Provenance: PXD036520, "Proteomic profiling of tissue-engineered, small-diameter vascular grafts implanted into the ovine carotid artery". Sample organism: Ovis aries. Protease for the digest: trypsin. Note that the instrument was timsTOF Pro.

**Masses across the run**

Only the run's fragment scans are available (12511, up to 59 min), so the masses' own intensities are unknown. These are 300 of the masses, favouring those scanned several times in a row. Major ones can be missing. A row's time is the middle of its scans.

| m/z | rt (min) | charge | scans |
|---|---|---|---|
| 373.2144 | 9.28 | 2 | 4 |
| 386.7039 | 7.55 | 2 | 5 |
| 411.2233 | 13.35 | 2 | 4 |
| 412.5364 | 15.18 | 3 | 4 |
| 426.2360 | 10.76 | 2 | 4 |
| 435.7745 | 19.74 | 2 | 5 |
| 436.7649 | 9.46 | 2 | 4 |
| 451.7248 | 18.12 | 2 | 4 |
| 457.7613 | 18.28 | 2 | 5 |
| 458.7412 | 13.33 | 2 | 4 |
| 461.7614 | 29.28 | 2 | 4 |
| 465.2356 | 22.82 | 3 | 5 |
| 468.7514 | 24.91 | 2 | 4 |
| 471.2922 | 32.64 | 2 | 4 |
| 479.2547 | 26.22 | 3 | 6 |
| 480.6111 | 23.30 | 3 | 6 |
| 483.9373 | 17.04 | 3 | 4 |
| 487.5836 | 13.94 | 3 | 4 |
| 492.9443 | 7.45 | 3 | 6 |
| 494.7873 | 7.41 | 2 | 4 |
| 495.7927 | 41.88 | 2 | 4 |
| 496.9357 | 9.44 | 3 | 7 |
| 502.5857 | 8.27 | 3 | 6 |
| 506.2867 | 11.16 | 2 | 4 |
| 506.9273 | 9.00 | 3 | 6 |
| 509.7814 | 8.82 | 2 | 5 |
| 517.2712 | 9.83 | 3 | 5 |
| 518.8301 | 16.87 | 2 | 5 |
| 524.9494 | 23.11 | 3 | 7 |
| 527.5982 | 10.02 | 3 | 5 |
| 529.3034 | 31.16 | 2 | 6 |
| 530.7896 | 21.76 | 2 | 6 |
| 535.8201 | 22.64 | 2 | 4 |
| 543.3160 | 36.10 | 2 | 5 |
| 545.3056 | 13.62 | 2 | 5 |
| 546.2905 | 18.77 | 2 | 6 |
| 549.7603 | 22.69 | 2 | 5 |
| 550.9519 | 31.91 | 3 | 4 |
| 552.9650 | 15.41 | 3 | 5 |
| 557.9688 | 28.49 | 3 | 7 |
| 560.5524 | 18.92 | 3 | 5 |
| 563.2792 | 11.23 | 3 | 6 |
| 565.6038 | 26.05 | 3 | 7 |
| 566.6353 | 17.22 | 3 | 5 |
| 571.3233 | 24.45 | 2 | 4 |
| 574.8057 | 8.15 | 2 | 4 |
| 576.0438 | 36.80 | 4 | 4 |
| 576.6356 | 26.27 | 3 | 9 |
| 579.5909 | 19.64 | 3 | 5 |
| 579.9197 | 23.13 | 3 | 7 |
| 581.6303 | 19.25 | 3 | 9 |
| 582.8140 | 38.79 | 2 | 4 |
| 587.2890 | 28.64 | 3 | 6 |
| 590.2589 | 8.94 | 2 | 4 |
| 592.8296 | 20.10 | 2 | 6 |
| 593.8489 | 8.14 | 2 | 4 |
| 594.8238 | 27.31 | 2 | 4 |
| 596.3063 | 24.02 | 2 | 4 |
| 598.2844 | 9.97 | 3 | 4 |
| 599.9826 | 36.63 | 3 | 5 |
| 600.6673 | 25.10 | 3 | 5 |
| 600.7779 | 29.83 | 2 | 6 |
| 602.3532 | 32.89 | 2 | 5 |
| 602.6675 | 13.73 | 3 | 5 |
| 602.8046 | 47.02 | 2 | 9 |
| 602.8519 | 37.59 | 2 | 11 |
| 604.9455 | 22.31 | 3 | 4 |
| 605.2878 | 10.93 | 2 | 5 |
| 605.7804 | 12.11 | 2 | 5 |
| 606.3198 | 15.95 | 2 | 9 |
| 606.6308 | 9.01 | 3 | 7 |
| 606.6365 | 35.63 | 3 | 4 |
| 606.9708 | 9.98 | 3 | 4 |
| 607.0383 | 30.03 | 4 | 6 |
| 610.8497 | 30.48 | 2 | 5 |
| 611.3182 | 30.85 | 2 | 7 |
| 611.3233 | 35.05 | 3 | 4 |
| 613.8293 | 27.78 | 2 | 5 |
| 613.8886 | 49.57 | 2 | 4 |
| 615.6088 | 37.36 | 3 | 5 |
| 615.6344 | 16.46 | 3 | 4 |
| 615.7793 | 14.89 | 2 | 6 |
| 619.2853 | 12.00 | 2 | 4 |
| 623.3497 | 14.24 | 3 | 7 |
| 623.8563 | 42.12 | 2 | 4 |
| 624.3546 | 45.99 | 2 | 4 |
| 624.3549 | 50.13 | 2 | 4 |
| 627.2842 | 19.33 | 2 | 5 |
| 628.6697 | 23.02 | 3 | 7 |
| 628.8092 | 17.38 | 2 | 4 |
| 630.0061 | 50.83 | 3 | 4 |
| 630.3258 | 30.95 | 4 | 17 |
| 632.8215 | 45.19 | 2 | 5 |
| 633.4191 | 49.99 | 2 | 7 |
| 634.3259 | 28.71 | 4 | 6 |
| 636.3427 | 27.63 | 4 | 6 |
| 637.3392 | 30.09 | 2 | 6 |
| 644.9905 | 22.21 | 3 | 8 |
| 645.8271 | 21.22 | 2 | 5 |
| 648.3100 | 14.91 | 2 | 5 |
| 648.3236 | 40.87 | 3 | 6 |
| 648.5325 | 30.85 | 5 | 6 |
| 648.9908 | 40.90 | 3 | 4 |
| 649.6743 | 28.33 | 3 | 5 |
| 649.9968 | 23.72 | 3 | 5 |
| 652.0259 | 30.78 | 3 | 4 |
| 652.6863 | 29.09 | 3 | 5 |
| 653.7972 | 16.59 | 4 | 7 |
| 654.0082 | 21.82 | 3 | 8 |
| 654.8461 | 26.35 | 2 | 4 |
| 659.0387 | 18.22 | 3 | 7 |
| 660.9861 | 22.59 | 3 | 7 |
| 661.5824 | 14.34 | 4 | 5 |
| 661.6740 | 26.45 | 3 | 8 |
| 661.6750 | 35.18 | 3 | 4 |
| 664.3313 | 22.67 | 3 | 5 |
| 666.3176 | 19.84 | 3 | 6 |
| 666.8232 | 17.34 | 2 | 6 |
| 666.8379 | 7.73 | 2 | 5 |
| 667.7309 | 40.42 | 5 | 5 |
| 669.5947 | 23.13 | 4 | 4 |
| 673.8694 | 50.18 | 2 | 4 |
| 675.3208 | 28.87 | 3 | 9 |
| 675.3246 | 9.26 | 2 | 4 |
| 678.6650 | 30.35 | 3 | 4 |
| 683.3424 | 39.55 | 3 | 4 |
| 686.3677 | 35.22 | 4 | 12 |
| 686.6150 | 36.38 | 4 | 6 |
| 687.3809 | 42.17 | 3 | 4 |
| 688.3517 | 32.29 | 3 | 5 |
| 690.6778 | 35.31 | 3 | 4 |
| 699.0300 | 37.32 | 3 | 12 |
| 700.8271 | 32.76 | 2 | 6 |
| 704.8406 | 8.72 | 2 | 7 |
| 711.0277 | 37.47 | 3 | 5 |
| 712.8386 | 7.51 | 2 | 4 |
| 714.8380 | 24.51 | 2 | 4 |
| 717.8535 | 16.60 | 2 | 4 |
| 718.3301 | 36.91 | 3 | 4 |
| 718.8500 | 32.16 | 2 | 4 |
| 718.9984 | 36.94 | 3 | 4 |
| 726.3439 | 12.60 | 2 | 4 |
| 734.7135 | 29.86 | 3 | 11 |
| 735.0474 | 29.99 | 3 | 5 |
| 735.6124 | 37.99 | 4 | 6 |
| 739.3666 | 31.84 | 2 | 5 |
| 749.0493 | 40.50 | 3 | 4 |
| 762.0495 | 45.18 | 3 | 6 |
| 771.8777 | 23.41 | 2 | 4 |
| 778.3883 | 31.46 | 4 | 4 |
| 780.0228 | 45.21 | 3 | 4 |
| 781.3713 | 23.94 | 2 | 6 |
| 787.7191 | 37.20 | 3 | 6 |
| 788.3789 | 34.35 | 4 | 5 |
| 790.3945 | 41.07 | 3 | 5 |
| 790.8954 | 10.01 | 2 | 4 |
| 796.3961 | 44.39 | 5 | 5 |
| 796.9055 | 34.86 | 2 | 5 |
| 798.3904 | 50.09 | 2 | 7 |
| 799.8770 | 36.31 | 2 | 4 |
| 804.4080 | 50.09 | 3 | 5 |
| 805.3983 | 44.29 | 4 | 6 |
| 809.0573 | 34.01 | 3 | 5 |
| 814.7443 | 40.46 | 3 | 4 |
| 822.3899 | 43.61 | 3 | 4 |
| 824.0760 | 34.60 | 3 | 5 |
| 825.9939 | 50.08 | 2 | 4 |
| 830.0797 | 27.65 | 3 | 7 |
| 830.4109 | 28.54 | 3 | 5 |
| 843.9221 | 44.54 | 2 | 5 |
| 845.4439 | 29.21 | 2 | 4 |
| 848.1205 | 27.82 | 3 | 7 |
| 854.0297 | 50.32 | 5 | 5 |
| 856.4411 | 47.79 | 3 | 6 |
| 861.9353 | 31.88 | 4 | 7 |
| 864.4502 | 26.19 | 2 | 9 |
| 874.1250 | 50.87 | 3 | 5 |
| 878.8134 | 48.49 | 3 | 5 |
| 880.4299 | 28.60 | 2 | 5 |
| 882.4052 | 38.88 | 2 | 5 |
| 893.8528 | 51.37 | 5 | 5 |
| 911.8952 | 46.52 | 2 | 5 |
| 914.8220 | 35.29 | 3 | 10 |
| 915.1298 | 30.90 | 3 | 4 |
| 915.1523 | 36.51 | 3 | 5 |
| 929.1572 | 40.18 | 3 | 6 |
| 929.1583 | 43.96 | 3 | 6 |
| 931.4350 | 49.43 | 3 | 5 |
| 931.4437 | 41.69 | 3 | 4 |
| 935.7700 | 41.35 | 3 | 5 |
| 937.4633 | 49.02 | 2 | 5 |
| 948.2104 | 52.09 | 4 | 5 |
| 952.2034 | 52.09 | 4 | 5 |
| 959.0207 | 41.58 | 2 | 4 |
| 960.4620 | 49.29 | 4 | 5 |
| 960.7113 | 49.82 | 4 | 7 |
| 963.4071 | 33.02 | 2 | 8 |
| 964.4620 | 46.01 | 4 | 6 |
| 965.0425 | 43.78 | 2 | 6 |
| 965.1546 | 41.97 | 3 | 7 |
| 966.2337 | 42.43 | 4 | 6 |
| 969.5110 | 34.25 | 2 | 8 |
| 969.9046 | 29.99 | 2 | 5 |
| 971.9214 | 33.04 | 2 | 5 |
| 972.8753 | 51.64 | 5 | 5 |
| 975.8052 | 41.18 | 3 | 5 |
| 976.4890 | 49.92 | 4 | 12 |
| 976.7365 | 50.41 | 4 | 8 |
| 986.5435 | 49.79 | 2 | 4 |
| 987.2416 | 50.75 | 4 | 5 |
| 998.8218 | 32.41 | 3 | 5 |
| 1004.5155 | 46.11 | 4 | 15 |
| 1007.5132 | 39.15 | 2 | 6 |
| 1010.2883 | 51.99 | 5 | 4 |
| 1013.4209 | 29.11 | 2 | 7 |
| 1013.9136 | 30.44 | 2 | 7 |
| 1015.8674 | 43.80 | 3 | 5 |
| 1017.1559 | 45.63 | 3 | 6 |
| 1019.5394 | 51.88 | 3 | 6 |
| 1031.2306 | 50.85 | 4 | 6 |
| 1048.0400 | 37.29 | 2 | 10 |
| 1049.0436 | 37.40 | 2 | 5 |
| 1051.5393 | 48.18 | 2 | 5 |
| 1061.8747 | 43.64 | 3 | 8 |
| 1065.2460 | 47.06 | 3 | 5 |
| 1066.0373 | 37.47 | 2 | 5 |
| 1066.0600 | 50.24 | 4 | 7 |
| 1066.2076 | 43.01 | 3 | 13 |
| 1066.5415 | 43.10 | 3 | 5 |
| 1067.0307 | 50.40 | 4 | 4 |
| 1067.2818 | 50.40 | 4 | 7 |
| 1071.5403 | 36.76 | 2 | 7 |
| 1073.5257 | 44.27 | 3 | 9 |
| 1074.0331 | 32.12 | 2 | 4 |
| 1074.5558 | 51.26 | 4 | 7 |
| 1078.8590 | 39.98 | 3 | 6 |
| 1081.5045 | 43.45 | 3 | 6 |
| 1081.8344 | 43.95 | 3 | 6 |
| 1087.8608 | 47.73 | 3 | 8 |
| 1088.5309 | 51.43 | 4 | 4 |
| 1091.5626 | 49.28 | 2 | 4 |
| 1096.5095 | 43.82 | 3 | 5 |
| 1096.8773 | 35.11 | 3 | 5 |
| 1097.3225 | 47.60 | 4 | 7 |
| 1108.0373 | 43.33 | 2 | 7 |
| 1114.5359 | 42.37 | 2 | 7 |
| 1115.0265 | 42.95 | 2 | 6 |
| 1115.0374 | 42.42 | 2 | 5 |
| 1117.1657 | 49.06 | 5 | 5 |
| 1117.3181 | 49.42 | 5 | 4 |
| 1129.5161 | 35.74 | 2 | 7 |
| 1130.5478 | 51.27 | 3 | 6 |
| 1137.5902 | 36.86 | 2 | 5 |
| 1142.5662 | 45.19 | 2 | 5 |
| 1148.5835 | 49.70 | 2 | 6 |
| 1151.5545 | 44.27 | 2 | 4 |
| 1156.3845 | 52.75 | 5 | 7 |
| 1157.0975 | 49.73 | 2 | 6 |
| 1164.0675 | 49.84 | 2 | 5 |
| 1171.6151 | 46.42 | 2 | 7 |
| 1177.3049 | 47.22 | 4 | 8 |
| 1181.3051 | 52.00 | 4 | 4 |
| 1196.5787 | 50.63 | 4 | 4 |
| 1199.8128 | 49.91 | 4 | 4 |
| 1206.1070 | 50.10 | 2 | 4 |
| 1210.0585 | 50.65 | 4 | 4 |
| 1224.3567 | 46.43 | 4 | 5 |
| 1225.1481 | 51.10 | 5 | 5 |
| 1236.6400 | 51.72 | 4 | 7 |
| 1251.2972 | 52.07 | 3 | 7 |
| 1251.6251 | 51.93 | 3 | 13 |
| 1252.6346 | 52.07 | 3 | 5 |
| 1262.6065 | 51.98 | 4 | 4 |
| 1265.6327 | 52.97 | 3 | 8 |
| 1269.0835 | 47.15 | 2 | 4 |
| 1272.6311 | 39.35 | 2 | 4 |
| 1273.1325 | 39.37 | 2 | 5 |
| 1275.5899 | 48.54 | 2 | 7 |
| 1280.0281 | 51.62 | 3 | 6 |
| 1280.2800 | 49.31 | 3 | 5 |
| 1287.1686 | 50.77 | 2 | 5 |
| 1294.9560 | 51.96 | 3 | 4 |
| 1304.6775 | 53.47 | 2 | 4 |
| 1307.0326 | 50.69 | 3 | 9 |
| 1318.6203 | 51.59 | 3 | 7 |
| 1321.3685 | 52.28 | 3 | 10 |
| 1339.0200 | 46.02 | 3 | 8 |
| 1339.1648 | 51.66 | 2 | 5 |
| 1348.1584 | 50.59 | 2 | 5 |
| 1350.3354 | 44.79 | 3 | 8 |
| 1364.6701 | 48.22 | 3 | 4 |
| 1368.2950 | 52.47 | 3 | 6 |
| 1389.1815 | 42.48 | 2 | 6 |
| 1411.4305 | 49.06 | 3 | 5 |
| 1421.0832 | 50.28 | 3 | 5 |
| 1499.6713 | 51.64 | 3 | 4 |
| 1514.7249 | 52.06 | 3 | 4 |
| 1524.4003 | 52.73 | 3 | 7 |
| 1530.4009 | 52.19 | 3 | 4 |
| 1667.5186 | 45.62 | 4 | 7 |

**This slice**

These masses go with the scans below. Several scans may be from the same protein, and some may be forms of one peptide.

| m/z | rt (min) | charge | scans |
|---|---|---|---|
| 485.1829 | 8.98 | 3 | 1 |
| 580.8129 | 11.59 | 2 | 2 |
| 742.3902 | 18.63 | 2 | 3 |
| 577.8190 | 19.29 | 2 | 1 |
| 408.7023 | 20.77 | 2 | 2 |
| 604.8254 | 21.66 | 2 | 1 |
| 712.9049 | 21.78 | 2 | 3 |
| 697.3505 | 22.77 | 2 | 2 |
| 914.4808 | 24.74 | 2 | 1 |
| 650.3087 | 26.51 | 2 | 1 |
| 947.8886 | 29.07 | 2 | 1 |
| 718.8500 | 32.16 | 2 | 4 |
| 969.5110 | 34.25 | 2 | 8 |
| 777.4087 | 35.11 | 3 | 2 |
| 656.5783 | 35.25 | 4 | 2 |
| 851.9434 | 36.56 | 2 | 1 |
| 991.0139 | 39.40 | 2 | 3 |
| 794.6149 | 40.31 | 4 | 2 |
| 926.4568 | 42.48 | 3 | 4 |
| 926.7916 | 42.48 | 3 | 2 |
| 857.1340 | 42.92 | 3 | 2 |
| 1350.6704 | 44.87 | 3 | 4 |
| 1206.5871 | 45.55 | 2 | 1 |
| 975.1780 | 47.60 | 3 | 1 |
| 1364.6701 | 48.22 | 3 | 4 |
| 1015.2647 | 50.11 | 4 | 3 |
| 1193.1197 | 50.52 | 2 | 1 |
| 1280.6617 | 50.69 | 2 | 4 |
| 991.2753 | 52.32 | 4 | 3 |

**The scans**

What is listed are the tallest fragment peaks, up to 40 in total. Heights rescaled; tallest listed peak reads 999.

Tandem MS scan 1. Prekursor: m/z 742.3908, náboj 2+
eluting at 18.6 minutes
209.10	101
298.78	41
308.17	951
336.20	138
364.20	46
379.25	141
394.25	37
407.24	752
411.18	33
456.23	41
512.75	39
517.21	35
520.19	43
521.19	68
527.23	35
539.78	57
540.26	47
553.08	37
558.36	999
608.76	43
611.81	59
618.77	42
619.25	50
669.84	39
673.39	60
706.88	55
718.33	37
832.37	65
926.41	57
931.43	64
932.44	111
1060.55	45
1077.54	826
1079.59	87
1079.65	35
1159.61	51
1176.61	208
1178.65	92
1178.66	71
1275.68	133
Rank 1: AHVVPC[Carbamidomethyl]FDPSKVK (0.99)
Protein: Calponin-homology (CH) domain-containing protein (JEQ12_020190, A0A6P7DLX7)
Interpreted peaks: b2 at 209.10, b3 at 308.17, int(HVV) at 336.20, a4 at 379.25, b4 at 407.24, int(VVPC[Carbamidomethyl]) at 456.23, int(PC[Carbamidomethyl]FD) at 520.19, y5 at 558.36, y6 at 673.39, y12++ at 706.88, b8 at 926.41, y9 at 1077.54, y10 at 1176.61, y11 at 1275.68

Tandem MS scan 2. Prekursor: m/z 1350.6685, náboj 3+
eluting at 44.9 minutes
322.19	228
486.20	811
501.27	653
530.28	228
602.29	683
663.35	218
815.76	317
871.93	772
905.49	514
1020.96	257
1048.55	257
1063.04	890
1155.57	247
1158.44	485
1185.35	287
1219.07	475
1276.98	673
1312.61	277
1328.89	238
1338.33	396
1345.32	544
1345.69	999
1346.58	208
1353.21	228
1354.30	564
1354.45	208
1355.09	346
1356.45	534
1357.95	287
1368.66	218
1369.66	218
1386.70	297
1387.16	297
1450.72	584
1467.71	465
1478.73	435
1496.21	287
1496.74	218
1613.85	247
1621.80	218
Rank 1: YGGQPVPN[Deamidated]FPSKLQVEPAVDTSGIQC[Carbamidomethyl]YGPGIEGQGVFR (0.45)
Protein: Calponin-homology (CH) domain-containing protein (JEQ12_020190, A0A6P7DLX7), if the peptide is right
Interpreted peaks: y2 at 322.19, b5-NH3 at 486.20, y10++ at 530.28, b6 at 602.29, y6 at 663.35, b16++ at 871.93, y8 at 905.49, y19++ at 1020.96, b20++ at 1063.04, y23++ at 1219.07, b13-NH3 at 1369.66, b13 at 1386.70, b27++ at 1467.71, b28++ at 1496.21, y28++ at 1496.74, b15 at 1613.85

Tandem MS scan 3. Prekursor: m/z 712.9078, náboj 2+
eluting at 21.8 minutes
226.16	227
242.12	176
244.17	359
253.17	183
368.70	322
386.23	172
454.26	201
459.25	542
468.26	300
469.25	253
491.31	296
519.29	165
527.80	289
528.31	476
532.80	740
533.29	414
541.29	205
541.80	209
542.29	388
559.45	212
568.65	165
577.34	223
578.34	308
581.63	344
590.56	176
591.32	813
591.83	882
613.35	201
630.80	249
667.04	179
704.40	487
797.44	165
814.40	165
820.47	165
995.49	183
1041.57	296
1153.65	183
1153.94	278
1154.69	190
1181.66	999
Rank 1: unidentified

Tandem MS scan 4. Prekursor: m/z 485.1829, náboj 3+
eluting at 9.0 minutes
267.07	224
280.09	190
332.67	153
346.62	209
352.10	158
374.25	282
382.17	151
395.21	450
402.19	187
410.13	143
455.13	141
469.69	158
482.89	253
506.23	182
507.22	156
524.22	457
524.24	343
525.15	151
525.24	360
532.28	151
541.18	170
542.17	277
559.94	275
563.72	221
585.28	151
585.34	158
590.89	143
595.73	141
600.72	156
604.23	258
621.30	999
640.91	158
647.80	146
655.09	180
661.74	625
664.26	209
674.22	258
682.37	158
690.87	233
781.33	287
Rank 1: MDC[Carbamidomethyl]HEC[Carbamidomethyl]PEGYR (0.99)
Protein: Calponin-homology (CH) domain-containing protein (JEQ12_020190, A0A6P7DLX7)
Interpreted peaks: y6-H2O++ at 382.17, y3 at 395.21, y4-H2O at 506.23, y4-NH3 at 507.22, y8++ at 524.22, y4 at 524.24, y9-NH3++ at 595.73, y9++ at 604.23, y5 at 621.30, y10++ at 661.74, y6 at 781.33

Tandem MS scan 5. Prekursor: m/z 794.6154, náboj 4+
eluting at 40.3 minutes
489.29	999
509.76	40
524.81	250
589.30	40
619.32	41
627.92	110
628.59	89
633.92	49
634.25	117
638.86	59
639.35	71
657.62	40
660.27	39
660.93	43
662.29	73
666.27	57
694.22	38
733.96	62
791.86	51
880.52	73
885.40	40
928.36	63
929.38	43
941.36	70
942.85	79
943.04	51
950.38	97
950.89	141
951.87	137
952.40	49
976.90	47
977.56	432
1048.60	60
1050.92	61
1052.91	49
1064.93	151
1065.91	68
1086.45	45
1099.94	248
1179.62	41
Rank 1: MDC[Carbamidomethyl]HEC[Carbamidomethyl]PEGYRVTYTPMAPGSYLISIK (0.60)
Protein: Calponin-homology (CH) domain-containing protein (JEQ12_020190, A0A6P7DLX7), if the peptide is right
Interpreted peaks: y9++ at 489.29, y10++ at 524.81, b15+++ at 633.92, y12++ at 638.86, y12++ 13C at 639.35, b16+++ at 666.27, y8 at 880.52, b15-H2O++ at 941.36, b15++ at 950.38, b15++ 13C at 950.89, y9 at 977.56, y10 at 1048.60, b18++ at 1099.94, y11 at 1179.62

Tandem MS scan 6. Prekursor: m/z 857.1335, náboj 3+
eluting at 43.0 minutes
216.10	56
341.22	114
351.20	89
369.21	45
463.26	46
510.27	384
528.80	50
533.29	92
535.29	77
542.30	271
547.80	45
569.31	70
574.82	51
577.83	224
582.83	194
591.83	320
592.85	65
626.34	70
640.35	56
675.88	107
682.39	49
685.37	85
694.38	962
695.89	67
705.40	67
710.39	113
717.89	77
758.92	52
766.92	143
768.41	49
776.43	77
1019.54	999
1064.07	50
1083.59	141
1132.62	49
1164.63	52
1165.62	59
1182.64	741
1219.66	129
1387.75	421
Rank 1: VKASGPGLNTTGVPASLPVEFTIDAK (0.90)
Protein: Calponin-homology (CH) domain-containing protein (JEQ12_020190, A0A6P7DLX7)
Interpreted peaks: int(NT) at 216.10, b4-NH3 at 369.21, b10++ at 463.26, y9++ at 510.27, b12-H2O++ at 533.29, b12++ at 542.30, b13-H2O++ at 582.83, b13++ at 591.83, b14++ at 640.35, b15++ at 675.88, y13-H2O++ at 685.37, y6 at 694.38, b16-H2O++ at 710.39, b17-H2O++ at 766.92, y9 at 1019.54, y21++ at 1064.07, b12 at 1083.59, y10 at 1132.62, b13-H2O at 1164.63, b13-NH3 at 1165.62, b13 at 1182.64, y11 at 1219.66, y13 at 1387.75

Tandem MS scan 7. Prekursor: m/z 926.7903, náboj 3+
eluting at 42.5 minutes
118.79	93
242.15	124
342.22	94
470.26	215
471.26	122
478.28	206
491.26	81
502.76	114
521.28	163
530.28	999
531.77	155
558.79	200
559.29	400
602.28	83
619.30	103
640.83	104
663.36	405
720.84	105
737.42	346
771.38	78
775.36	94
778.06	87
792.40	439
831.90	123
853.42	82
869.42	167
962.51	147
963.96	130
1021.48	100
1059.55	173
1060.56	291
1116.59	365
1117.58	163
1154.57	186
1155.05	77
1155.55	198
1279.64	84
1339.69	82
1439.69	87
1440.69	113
Rank 1: LQVEPAVDTSGIQC[Carbamidomethyl]YGPGIEGQGVFR with an M+1 precursor (0.60); else LQVEPAVDTSGIQ[Deamidated]C[Carbamidomethyl]YGPGIEGQGVFR (0.25)
Deamidation and a 13C precursor both add about 1 Da.
Protein: Calponin-homology (CH) domain-containing protein (JEQ12_020190, A0A6P7DLX7)
Interpreted peaks for the first candidate: b2 at 242.15, b4 at 470.26, y4 at 478.28, y10-H2O++ at 521.28, y10++ at 530.28, y11++ at 558.79, y11++ 13C at 559.29, y6 at 663.36, b7 at 737.42, y7-NH3 at 775.36, y7 at 792.40, y15-H2O++ at 831.90, y16++ at 869.42, y9 at 962.51, y10 at 1059.55, y10 13C at 1060.56, y11 at 1116.59, y22++ at 1154.57, y12 at 1279.64, y13 at 1439.69, y13 13C at 1440.69

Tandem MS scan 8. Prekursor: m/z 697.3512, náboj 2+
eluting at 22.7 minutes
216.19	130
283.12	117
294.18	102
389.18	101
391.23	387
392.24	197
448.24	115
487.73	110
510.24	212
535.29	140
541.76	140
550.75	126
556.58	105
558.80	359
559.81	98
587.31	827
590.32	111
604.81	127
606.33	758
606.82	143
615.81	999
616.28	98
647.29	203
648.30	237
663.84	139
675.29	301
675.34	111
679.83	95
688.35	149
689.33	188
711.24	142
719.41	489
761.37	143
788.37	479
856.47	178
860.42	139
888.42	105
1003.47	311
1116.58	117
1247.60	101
Rank 1: YGGPYHIAGSPFK (0.99)
Protein: Calponin-homology (CH) domain-containing protein (JEQ12_020190, A0A6P7DLX7)
Interpreted peaks: y2 at 294.18, int(GSPF) at 389.18, y3 at 391.23, y5 at 535.29, b11-H2O++ at 541.76, b11++ at 550.75, y10++ at 558.80, y11++ at 587.31, y6 at 606.33, y12-H2O++ at 606.82, y12++ at 615.81, a6 at 647.29, b6 at 675.29, prec-H2O++ at 688.35, y7 at 719.41, b7 at 788.37, y8 at 856.47, b10 at 1003.47, y10 at 1116.58

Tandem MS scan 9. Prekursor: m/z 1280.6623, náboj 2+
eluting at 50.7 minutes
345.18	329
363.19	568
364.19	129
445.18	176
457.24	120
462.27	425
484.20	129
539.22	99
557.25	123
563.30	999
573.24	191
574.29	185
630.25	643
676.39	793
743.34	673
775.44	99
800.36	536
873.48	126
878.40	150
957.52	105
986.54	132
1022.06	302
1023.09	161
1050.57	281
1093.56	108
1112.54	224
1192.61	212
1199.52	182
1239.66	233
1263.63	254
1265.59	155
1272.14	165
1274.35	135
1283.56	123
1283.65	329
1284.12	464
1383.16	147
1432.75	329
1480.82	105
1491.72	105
Rank 1: C[Carbamidomethyl]TVTGAGIGPTIQIGEETVITVDTK (0.90)
Protein: Calponin-homology (CH) domain-containing protein (JEQ12_020190, A0A6P7DLX7)
Interpreted peaks: y3-H2O at 345.18, y3 at 363.19, y5 at 563.30, y6 at 676.39, y7 at 775.44, y18++ at 957.52, prec-NH3++ at 1272.14, y13 at 1432.75

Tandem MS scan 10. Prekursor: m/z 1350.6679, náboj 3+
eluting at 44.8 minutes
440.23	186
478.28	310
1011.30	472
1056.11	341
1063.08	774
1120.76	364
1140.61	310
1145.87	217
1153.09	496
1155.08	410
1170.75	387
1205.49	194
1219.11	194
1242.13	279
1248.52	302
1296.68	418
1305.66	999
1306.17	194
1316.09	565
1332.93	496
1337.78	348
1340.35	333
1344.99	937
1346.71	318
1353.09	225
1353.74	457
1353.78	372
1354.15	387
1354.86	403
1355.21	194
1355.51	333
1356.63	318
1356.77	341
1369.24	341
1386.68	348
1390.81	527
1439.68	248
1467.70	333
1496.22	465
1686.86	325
Rank 1: unknown

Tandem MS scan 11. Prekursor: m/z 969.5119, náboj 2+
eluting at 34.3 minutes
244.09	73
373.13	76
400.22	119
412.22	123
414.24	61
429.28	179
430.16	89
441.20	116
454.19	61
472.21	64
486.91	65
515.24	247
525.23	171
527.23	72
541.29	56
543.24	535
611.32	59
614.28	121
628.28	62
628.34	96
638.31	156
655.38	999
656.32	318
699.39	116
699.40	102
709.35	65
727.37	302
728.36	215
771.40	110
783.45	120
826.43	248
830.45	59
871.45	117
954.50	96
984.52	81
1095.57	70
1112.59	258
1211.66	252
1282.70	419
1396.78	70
Rank 1: DAGEGLLAVQITDPEGKPK (0.99)
Protein: Calponin-homology (CH) domain-containing protein (JEQ12_020190, A0A6P7DLX7)
Interpreted peaks: b3 at 244.09, b4 at 373.13, int(PEGK) at 412.22, y4 at 429.28, b5 at 430.16, a6 at 515.24, b6-H2O at 525.23, y5-NH3 at 541.29, b6 at 543.24, b7-H2O at 638.31, y6 at 655.38, b7 at 656.32, b8-H2O at 709.35, b8 at 727.37, y15++ at 783.45, b9 at 826.43, y8 at 871.45, b10 at 954.50, y9 at 984.52, y10-NH3 at 1095.57, y10 at 1112.59, y11 at 1211.66, y12 at 1282.70

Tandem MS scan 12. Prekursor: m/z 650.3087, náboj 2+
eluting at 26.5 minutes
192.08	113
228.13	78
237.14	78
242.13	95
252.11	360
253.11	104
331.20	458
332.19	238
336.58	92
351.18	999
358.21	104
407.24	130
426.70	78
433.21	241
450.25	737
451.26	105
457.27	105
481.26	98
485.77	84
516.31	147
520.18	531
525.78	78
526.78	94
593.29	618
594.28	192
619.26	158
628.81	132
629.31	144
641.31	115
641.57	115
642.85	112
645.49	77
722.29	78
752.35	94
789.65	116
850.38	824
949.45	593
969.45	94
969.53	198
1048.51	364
Rank 1: [Carbamyl]-AHVVPC[Carbamidomethyl]FDPSK (0.85)
Protein: Calponin-homology (CH) domain-containing protein (JEQ12_020190, A0A6P7DLX7)
Interpreted peaks: b2 at 252.11, y3 at 331.20, b3 at 351.18, b4 at 450.25, int(PC[Carbamidomethyl]FD) at 520.18, y5 at 593.29, prec-H2O++ at 641.31, y7 at 850.38, y8 at 949.45, y9 at 1048.51

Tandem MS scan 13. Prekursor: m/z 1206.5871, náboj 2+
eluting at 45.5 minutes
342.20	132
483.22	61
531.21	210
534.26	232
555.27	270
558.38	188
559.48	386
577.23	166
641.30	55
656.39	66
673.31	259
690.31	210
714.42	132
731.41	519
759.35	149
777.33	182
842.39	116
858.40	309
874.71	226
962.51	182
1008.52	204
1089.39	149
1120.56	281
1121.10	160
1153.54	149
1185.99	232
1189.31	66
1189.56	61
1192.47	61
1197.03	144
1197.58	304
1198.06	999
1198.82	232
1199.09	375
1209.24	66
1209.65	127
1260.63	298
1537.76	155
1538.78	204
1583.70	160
Rank 1: [Carbamyl]-EGPYSISVLYGDEEVPRSPFK (0.40)
Protein: Calponin-homology (CH) domain-containing protein (JEQ12_020190, A0A6P7DLX7), if the peptide is right
Interpreted peaks: b5 at 577.23, b6 at 690.31, y6 at 731.41, b7-H2O at 759.35, b7 at 777.33, b8-H2O at 858.40, y20++ at 1120.56, prec-H2O++ at 1197.58, prec-NH3++ at 1198.06, y11 at 1260.63

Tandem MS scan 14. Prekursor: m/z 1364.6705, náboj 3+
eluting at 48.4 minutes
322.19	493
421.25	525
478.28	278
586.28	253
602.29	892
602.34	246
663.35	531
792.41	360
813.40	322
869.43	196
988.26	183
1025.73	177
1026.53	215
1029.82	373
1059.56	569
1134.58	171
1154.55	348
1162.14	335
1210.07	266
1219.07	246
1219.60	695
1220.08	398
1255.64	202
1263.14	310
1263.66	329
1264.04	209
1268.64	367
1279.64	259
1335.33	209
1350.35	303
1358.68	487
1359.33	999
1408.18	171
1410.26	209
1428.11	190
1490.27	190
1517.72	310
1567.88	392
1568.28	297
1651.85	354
Rank 1: YGGQPVPNFPSK[Carbamyl]LQVEPAVDTSGIQC[Carbamidomethyl]YGPGIEGQGVFR (0.20); else [Carbamyl]-YGGQPVPNFPSKLQVEPAVDTSGIQC[Carbamidomethyl]YGPGIEGQGVFR (0.15)
These differ only in where the modification sits.
Protein: Calponin-homology (CH) domain-containing protein (JEQ12_020190, A0A6P7DLX7), if the peptide is right
Interpreted peaks for the first candidate: y2 at 322.19, y4 at 478.28, b6 at 602.29, y6 at 663.35, y7 at 792.41, b8 at 813.40, y16++ at 869.43, b19++ at 1026.53, y10 at 1059.56, b21++ at 1134.58, y22++ at 1154.55, y23-H2O++ at 1210.07, y23++ at 1219.07, b24++ at 1263.14, y12 at 1279.64, prec-H2O+++ at 1358.68

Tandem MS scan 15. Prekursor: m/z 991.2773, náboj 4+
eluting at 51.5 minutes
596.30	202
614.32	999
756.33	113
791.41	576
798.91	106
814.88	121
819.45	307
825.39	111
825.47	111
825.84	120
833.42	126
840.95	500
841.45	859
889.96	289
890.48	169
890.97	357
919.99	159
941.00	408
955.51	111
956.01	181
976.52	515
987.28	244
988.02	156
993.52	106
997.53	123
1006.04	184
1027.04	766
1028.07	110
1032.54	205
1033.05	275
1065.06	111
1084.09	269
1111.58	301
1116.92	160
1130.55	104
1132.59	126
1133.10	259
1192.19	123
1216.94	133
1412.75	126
Rank 1: VGSAADIPINISETDLSLLTATVVPPSGREEPC[Carbamidomethyl]LLK[Carbamyl]R (0.35)
Protein: Calponin-homology (CH) domain-containing protein (JEQ12_020190, A0A6P7DLX7), if the peptide is right
Interpreted peaks: b7-H2O at 596.30, b7 at 614.32, y13++ at 791.41, y14++ at 840.95, y14++ 13C at 841.45, y15++ at 890.48, y15++ 13C at 890.97, y16++ at 941.00, y17++ at 976.52, y18++ at 1027.04, y30+++ at 1116.92, y25++ at 1412.75

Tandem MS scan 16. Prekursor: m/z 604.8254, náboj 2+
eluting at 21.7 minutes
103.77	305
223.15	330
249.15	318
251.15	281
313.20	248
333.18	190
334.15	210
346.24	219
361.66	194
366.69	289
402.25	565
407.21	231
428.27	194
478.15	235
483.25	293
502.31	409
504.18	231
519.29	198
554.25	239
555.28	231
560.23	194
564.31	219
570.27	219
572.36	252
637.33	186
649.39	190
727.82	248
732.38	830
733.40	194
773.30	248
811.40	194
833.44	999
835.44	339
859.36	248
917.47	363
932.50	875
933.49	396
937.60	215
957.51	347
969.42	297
Rank 1: YIVTC[Carbamidomethyl]AVVQR (0.99)
Protein: Dynein light chain Tctex-type 3 (DYNLT3, Q6XXL8)
Interpreted peaks: y6++ at 366.69, y3 at 402.25, y5 at 572.36, y6 at 732.38, y7 at 833.44, y8 at 932.50

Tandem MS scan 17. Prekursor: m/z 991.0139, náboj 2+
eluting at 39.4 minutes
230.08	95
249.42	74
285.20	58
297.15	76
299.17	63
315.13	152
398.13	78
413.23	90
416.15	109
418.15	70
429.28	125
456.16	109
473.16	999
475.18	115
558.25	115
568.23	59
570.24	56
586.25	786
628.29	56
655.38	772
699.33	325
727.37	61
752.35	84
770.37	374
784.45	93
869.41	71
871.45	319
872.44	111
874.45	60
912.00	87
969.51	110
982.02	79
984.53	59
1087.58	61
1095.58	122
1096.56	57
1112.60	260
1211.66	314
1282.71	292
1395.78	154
Compared with scan 11, this peptide measures about 43.00 Da heavier. Shared peaks include that scan's y4, y6, y8, y9, y10, y11 and y12. Shifted by that mass: that scan's b5 to 473.16, b6 to 586.25, b7 to 699.33, b8 to 770.37.
Rank 1: [Carbamyl]-DAGEGLLAVQITDPEGKPK (0.90)
Protein: Calponin-homology (CH) domain-containing protein (JEQ12_020190, A0A6P7DLX7)
Interpreted peaks: b2 at 230.08, int(AVQ) at 299.17, int(AGEG) at 315.13, b4-H2O at 398.13, b4 at 416.15, y4 at 429.28, b5 at 473.16, b6-H2O at 568.23, b6 at 586.25, y6 at 655.38, b7 at 699.33, b8-H2O at 752.35, b8 at 770.37, y8 at 871.45, y18++ at 912.00, prec-H2O++ at 982.02, y9 at 984.53, y10-NH3 at 1095.58, y10 at 1112.60, y11 at 1211.66, y12 at 1282.71, y13 at 1395.78

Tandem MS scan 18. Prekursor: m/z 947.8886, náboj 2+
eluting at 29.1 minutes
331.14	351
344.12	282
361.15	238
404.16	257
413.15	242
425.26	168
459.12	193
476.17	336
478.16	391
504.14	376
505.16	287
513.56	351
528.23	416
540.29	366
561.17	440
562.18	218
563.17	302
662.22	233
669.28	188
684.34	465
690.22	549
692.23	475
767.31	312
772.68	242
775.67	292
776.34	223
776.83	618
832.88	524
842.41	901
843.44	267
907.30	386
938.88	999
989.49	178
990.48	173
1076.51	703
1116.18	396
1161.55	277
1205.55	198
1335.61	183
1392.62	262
Rank 1: C[Pyro-carbamidomethyl]SLC[Carbamidomethyl]GEESFGTGSDHLR (0.70)
Protein: Phosphoglucomutase 5 (PGM5, A0AC11CCT1), if the peptide is right
Interpreted peaks: int(LC[Carbamidomethyl]G) at 331.14, b3 at 344.12, int(SLC[Carbamidomethyl]) at 361.15, y3 at 425.26, y4 at 540.29, b5 at 561.17, a6 at 662.22, y6 at 684.34, b6 at 690.22, y14-H2O++ at 767.31, y14++ at 776.34, y15++ at 832.88, y8 at 842.41, prec-H2O++ at 938.88, y9 at 989.49, y10 at 1076.51, y11 at 1205.55

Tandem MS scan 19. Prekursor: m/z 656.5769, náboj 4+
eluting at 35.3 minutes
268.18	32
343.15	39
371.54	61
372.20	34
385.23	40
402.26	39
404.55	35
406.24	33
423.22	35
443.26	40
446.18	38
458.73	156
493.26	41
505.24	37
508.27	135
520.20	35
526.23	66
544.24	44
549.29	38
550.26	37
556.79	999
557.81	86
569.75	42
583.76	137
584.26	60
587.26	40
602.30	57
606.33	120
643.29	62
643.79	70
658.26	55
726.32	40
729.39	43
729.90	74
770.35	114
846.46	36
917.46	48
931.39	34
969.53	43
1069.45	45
Rank 1: FNEEHIPDSPFVVPVASPSGDARR (0.90)
Protein: Calponin-homology (CH) domain-containing protein (JEQ12_020190, A0A6P7DLX7)
Interpreted peaks: y11+++ at 371.54, y3-NH3 at 385.23, y3 at 402.26, y12+++ at 404.55, int(PFVV) at 443.26, y9++ at 458.73, y10++ at 508.27, b4 at 520.20, b9-H2O++ at 526.23, int(PDSPF) at 544.24, y11++ at 556.79, b10++ at 583.76, y12++ at 606.33, y14++ at 729.39, y14++ 13C at 729.90, b6 at 770.35, b9 at 1069.45

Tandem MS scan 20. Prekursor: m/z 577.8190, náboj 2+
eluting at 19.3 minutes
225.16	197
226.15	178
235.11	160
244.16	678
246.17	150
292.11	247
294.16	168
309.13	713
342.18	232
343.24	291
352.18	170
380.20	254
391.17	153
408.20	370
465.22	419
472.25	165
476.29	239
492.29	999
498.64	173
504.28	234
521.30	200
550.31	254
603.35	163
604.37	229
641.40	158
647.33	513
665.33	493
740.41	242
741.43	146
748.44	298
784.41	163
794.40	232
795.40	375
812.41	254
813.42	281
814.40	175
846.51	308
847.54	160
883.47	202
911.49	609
Rank 1: NGHVGISFVPK (0.99)
Protein: Calponin-homology (CH) domain-containing protein (JEQ12_020190, A0A6P7DLX7)
Interpreted peaks: y2-H2O at 226.15, int(SF) at 235.11, y2 at 244.16, b3-NH3 at 292.11, b3 at 309.13, y3 at 343.24, a4 at 380.20, b4-NH3 at 391.17, b4 at 408.20, b5 at 465.22, y9++ at 492.29, b7-H2O at 647.33, b7 at 665.33, a8 at 784.41, b8-H2O at 794.40, b8 at 812.41, y8 at 846.51, a9 at 883.47, b9 at 911.49

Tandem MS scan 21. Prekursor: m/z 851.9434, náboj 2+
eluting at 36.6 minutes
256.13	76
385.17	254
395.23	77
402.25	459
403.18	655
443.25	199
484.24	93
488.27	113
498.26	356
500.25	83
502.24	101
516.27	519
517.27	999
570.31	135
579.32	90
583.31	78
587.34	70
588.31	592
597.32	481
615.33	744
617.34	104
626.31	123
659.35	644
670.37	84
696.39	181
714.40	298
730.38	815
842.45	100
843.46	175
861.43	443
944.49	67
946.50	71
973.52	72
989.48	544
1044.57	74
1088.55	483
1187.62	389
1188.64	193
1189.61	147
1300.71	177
Rank 1: TATEIVVQMAAAN[Deamidated]GIGR (0.99)
Protein: Phosphoglucomutase 5 (PGM5, A0AC11CCT1)
Interpreted peaks: b3-H2O at 256.13, b4-H2O at 385.17, y4 at 402.25, b4 at 403.18, int(TEIV) at 443.25, a5 at 488.27, b5-H2O at 498.26, y5-NH3 at 500.25, b5 at 516.27, y5 at 517.27, a6 at 587.34, y6 at 588.31, b6-H2O at 597.32, b6 at 615.33, y7 at 659.35, b7-H2O at 696.39, b7 at 714.40, y8 at 730.38, b8 at 842.45, y9 at 861.43, b9 at 973.52, y10 at 989.48, y11 at 1088.55, y12 at 1187.62, y13 at 1300.71

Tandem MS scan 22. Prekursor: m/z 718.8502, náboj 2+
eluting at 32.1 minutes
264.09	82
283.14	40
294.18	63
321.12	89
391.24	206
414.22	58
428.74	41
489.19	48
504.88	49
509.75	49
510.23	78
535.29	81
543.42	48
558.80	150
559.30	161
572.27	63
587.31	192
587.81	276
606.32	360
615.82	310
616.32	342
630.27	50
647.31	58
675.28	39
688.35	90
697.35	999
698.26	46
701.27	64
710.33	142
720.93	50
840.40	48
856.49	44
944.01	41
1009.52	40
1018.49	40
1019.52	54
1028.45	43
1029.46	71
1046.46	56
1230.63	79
Compared with scan 8, this peptide measures about 43.00 Da heavier. Shared peaks include scan 8's y2, y3, y5, y6, y10++, y11++ and y12++. Moved by the same mass: that scan's b10 to 1046.46.
Rank 1: [Carbamyl]-YGGPYHIAGSPFK (0.90)
Protein: Calponin-homology (CH) domain-containing protein (JEQ12_020190, A0A6P7DLX7)
Interpreted peaks: y2 at 294.18, b3 at 321.12, y3 at 391.24, y8++ at 428.74, y5 at 535.29, y10++ at 558.80, y10++ 13C at 559.30, b11++ at 572.27, y11++ at 587.31, y11++ 13C at 587.81, y6 at 606.32, y12++ at 615.82, y12++ 13C at 616.32, prec-NH3++ at 710.33, y9 at 1019.52, b10-H2O at 1028.45, b10 at 1046.46, y12 at 1230.63

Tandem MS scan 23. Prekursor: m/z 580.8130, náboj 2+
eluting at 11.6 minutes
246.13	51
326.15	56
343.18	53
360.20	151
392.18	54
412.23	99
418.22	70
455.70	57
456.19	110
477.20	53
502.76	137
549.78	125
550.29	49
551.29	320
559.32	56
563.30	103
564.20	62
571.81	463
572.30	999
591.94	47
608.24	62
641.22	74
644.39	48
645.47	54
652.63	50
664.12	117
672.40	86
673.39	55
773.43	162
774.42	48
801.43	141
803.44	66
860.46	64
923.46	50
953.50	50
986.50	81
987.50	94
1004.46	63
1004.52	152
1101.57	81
Rank 1: RPTGLFEGQR (0.99)
Protein: Phosphoglucomutase 5 (PGM5, A0AC11CCT1)
Interpreted peaks: y3-NH3 at 343.18, y3 at 360.20, b4 at 412.23, y9++ at 502.76, prec-H2O++ at 571.81, prec-NH3++ at 572.30, b6 at 672.40, a7 at 773.43, b7 at 801.43, b9 at 986.50, y9-NH3 at 987.50, y9 at 1004.52

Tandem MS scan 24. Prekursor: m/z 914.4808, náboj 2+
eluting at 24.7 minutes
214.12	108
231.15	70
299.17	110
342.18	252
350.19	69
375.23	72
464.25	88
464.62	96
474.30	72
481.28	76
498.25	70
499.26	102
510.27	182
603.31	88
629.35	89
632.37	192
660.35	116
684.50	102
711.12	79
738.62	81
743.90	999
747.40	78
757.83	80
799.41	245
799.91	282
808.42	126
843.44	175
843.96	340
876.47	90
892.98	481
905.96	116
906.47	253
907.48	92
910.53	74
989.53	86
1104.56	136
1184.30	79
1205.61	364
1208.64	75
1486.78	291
Rank 1: [Carbamyl]-VAQPAITDNKDGTVTVR (0.85)
Protein: Calponin-homology (CH) domain-containing protein (JEQ12_020190, A0A6P7DLX7)
Interpreted peaks: b2 at 214.12, b3 at 342.18, y3 at 375.23, y4 at 474.30, int(PAITD) at 498.25, b5 at 510.27, y11++ at 603.31, y6 at 632.37, y14++ at 743.90, y7 at 747.40, y15-NH3++ at 799.41, y15-NH3++ 13C at 799.91, y16++ at 843.44, prec-NH3++ at 905.96, y9 at 989.53, y10 at 1104.56, y11 at 1205.61, y14 at 1486.78

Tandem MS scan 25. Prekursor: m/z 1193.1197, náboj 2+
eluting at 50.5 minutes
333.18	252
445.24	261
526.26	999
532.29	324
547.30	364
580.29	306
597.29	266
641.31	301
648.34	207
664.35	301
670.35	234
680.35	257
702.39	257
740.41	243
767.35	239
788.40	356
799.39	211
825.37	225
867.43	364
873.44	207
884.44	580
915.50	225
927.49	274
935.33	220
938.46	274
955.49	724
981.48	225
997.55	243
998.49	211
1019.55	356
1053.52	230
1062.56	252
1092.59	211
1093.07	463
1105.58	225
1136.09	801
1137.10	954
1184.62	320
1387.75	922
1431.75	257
Rank 1: [Carbamyl]-ASGPGLNTTGVPASLPVEFTIDAK (0.40)
Protein: Calponin-homology (CH) domain-containing protein (JEQ12_020190, A0A6P7DLX7), if the peptide is right
Interpreted peaks: y3 at 333.18, b6 at 526.26, y5 at 547.30, b9-NH3 at 825.37, b11-NH3 at 981.48, b11 at 998.49, y9 at 1019.55, y22++ at 1092.59, y23++ at 1136.09, prec-NH3++ at 1184.62, y13 at 1387.75

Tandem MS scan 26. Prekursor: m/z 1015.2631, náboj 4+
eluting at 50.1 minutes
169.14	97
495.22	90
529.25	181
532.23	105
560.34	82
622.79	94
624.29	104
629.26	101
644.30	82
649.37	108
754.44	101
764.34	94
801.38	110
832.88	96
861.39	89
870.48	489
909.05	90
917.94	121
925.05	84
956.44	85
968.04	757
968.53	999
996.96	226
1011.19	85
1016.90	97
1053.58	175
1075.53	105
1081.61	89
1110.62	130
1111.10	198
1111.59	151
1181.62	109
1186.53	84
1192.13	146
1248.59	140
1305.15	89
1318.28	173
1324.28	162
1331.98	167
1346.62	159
Rank 1: [Carbamyl]-FVPREEGPYEVEVTYDGIPVPGSPFSLEAVPPTKPSK (0.25)
Protein: Calponin-homology (CH) domain-containing protein (JEQ12_020190, A0A6P7DLX7), if the peptide is right
Interpreted peaks: y5 at 560.34, b10++ at 624.29, y7 at 754.44, b6 at 801.38, y19++ at 968.04, y19++ 13C at 968.53, b17-H2O++ at 996.96, y10 at 1053.58, y22++ at 1110.62, y23++ at 1192.13, b11 at 1346.62

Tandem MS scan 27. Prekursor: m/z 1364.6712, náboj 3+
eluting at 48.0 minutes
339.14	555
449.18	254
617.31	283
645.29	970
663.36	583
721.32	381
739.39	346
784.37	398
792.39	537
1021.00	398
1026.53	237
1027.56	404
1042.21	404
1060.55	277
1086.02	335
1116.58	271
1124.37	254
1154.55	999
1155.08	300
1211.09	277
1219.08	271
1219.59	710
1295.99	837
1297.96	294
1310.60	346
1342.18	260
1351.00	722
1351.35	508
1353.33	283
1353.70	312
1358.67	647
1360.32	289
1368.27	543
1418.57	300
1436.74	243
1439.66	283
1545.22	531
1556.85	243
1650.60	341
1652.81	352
Rank 1: [Carbamyl]-YGGQPVPNFPSKLQVEPAVDTSGIQC[Carbamidomethyl]YGPGIEGQGVFR (0.40)
Protein: Calponin-homology (CH) domain-containing protein (JEQ12_020190, A0A6P7DLX7), if the peptide is right
Interpreted peaks: b4 at 449.18, b6 at 645.29, y6 at 663.36, y14++ at 784.37, y7 at 792.39, b19++ at 1026.53, y11 at 1116.58, y22++ at 1154.55, y23++ at 1219.08, y23++ 13C at 1219.59, y37+++ at 1295.99, prec-H2O+++ at 1358.67, y13 at 1439.66

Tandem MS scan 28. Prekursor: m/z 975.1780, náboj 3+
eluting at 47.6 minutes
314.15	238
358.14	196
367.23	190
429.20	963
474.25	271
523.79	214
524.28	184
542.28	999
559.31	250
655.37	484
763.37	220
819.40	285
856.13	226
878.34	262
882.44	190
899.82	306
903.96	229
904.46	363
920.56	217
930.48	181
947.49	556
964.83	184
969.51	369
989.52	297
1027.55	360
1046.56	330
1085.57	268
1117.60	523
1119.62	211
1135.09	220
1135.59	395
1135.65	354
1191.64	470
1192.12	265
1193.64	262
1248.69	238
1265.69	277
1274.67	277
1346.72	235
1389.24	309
Rank 1: DLEALLTDKSFIGQQFAVGSHVYSVAK (0.90)
Protein: Phosphoglucomutase 5 (PGM5, A0AC11CCT1)
Interpreted peaks: int(GQQ) at 314.15, b4 at 429.20, y9++ at 474.25, y10++ at 523.79, b5 at 542.28, y11++ at 559.31, b6 at 655.37, y24+++ at 856.13, b16++ at 903.96, b16++ 13C at 904.46, y9-NH3 at 930.48, y9 at 947.49, prec-NH3+++ at 969.51, y10 at 1046.56, y11 at 1117.60, y21++ at 1135.09, y21++ 13C at 1135.59, y22++ at 1191.64, y24-H2O++ at 1274.67, b12 at 1346.72, b26++ at 1389.24

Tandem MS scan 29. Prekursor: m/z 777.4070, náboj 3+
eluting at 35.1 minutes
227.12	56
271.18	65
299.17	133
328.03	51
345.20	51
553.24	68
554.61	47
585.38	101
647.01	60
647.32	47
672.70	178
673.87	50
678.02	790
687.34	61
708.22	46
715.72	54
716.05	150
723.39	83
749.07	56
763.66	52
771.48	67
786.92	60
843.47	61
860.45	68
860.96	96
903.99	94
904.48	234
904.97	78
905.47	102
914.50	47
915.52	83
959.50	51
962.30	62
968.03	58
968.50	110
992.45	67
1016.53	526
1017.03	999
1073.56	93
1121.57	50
Rank 1: ANLPQSFQVDTSKAGMAPLQVK (0.90)
Protein: Calponin-homology (CH) domain-containing protein (JEQ12_020190, A0A6P7DLX7)
Interpreted peaks: a3 at 271.18, b3 at 299.17, y19+++ at 678.02, int(PQSFQV) at 687.34, y15++ at 786.92, y8 at 843.47, y16++ at 860.45, y17++ at 903.99, y9 at 914.50, y18-NH3++ at 959.50, b9-NH3 at 968.50, y19++ at 1016.53, y19++ 13C at 1017.03, y21-NH3++ at 1121.57

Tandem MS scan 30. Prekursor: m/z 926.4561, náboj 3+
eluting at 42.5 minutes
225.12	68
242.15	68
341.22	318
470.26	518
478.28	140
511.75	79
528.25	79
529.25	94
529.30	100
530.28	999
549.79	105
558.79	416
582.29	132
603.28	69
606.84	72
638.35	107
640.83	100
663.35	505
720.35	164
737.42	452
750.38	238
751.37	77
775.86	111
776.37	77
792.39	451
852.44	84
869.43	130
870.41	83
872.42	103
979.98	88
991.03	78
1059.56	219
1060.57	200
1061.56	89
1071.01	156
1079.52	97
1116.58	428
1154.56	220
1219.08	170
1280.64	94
Rank 1: LQVEPAVDTSGIQC[Carbamidomethyl]YGPGIEGQGVFR (0.99)
Protein: Calponin-homology (CH) domain-containing protein (JEQ12_020190, A0A6P7DLX7)
Interpreted peaks: b2-NH3 at 225.12, b2 at 242.15, b3 at 341.22, b4 at 470.26, y4 at 478.28, y10++ at 530.28, y11-H2O++ at 549.79, y11++ at 558.79, int(PGIEGQ) at 582.29, b6 at 638.35, y6 at 663.35, y13++ at 720.35, b7 at 737.42, y14-NH3++ at 775.86, y7 at 792.39, b8 at 852.44, y16++ at 869.43, y10 at 1059.56, b11-H2O at 1079.52, y11 at 1116.58, y22++ at 1154.56, y23++ at 1219.08

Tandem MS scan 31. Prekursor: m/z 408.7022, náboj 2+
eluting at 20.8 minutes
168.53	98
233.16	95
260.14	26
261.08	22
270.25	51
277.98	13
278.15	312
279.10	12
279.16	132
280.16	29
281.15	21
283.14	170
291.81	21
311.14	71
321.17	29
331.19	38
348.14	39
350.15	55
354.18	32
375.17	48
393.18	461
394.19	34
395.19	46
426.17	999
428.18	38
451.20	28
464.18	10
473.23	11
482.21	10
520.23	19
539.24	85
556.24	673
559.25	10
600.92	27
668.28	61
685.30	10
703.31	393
Rank 1: none found

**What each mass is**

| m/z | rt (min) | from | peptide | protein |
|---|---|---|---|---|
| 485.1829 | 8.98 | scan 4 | MDC[Carbamidomethyl]HEC[Carbamidomethyl]PEGYR | Calponin-homology (CH) domain-containing protein (A0A6P7DLX7) |
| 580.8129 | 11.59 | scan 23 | RPTGLFEGQR | PGM5 |
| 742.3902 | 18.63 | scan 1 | AHVVPC[Carbamidomethyl]FDPSKVK | Calponin-homology (CH) domain-containing protein (A0A6P7DLX7) |
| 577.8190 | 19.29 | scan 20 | NGHVGISFVPK | Calponin-homology (CH) domain-containing protein (A0A6P7DLX7) |
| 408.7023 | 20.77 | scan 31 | unlabelled | - |
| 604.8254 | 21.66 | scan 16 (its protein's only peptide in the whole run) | YIVTC[Carbamidomethyl]AVVQR | DYNLT3 (rests on one peptide) |
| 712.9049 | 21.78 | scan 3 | unlabelled | - |
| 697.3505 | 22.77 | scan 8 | YGGPYHIAGSPFK | Calponin-homology (CH) domain-containing protein (A0A6P7DLX7) |
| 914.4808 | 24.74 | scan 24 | [Carbamyl]-VAQPAITDNKDGTVTVR | Calponin-homology (CH) domain-containing protein (A0A6P7DLX7) |
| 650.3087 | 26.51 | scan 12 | [Carbamyl]-AHVVPC[Carbamidomethyl]FDPSK | Calponin-homology (CH) domain-containing protein (A0A6P7DLX7) |
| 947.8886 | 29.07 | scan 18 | C[Pyro-carbamidomethyl]SLC[Carbamidomethyl]GEESFGTGSDHLR (uncertain) | PGM5, if the peptide is right |
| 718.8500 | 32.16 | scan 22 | [Carbamyl]-YGGPYHIAGSPFK | Calponin-homology (CH) domain-containing protein (A0A6P7DLX7) |
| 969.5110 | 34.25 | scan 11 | DAGEGLLAVQITDPEGKPK | Calponin-homology (CH) domain-containing protein (A0A6P7DLX7) |
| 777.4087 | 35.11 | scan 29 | ANLPQSFQVDTSKAGMAPLQVK | Calponin-homology (CH) domain-containing protein (A0A6P7DLX7) |
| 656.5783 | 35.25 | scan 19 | FNEEHIPDSPFVVPVASPSGDARR | Calponin-homology (CH) domain-containing protein (A0A6P7DLX7) |
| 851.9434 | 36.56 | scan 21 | TATEIVVQMAAAN[Deamidated]GIGR | PGM5 |
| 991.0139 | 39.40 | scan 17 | [Carbamyl]-DAGEGLLAVQITDPEGKPK | Calponin-homology (CH) domain-containing protein (A0A6P7DLX7) |
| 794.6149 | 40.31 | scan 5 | MDC[Carbamidomethyl]HEC[Carbamidomethyl]PEGYRVTYTPMAPGSYLISIK (uncertain) | Calponin-homology (CH) domain-containing protein (A0A6P7DLX7), if the peptide is right |
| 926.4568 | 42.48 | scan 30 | LQVEPAVDTSGIQC[Carbamidomethyl]YGPGIEGQGVFR | Calponin-homology (CH) domain-containing protein (A0A6P7DLX7) |
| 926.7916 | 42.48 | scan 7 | LQVEPAVDTSGIQC[Carbamidomethyl]YGPGIEGQGVFR with an M+1 precursor (uncertain) | Calponin-homology (CH) domain-containing protein (A0A6P7DLX7) |
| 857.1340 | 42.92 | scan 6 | VKASGPGLNTTGVPASLPVEFTIDAK | Calponin-homology (CH) domain-containing protein (A0A6P7DLX7) |
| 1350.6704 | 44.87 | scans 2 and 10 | YGGQPVPN[Deamidated]FPSKLQVEPAVDTSGIQC[Carbamidomethyl]YGPGIEGQGVFR (only a guess) | Calponin-homology (CH) domain-containing protein (A0A6P7DLX7), if the peptide is right |
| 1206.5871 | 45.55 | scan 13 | [Carbamyl]-EGPYSISVLYGDEEVPRSPFK (only a guess) | Calponin-homology (CH) domain-containing protein (A0A6P7DLX7), if the peptide is right |
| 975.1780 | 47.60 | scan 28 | DLEALLTDKSFIGQQFAVGSHVYSVAK | PGM5 |
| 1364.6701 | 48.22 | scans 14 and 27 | [Carbamyl]-YGGQPVPNFPSKLQVEPAVDTSGIQC[Carbamidomethyl]YGPGIEGQGVFR (only a guess) | Calponin-homology (CH) domain-containing protein (A0A6P7DLX7), if the peptide is right |
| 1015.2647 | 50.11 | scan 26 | [Carbamyl]-FVPREEGPYEVEVTYDGIPVPGSPFSLEAVPPTKPSK (only a guess) | Calponin-homology (CH) domain-containing protein (A0A6P7DLX7), if the peptide is right |
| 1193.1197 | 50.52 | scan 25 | [Carbamyl]-ASGPGLNTTGVPASLPVEFTIDAK (only a guess) | Calponin-homology (CH) domain-containing protein (A0A6P7DLX7), if the peptide is right |
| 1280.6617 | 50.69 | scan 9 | C[Carbamidomethyl]TVTGAGIGPTIQIGEETVITVDTK | Calponin-homology (CH) domain-containing protein (A0A6P7DLX7) |
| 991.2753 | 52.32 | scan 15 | VGSAADIPINISETDLSLLTATVVPPSGREEPC[Carbamidomethyl]LLK[Carbamyl]R (only a guess) | Calponin-homology (CH) domain-containing protein (A0A6P7DLX7), if the peptide is right |

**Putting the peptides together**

- Scans 1, 4, 6, 7, 8, 9, 11, 12, 17, 19, 20, 22, 24, 29 and 30: 12 peptides of Calponin-homology (CH) domain-containing protein (JEQ12_020190, A0A6P7DLX7). These scans cover residues 1152-1164, 1247-1272, 1465-1486, 1548-1592, 1645-1669, 1807-1823, 1996-2006, 2303-2326, 2466-2476 and 2493-2505 of its 2639 residues. Scans 2, 5, 13, 14, 15, 25, 26 and 27 may belong here too.
- Scans 21, 23 and 28: 3 peptides of Phosphoglucomutase 5 (PGM5, A0AC11CCT1). These scans cover residues 29-38, 74-90 and 461-487 of its 579 residues. Scan 18 may belong here too.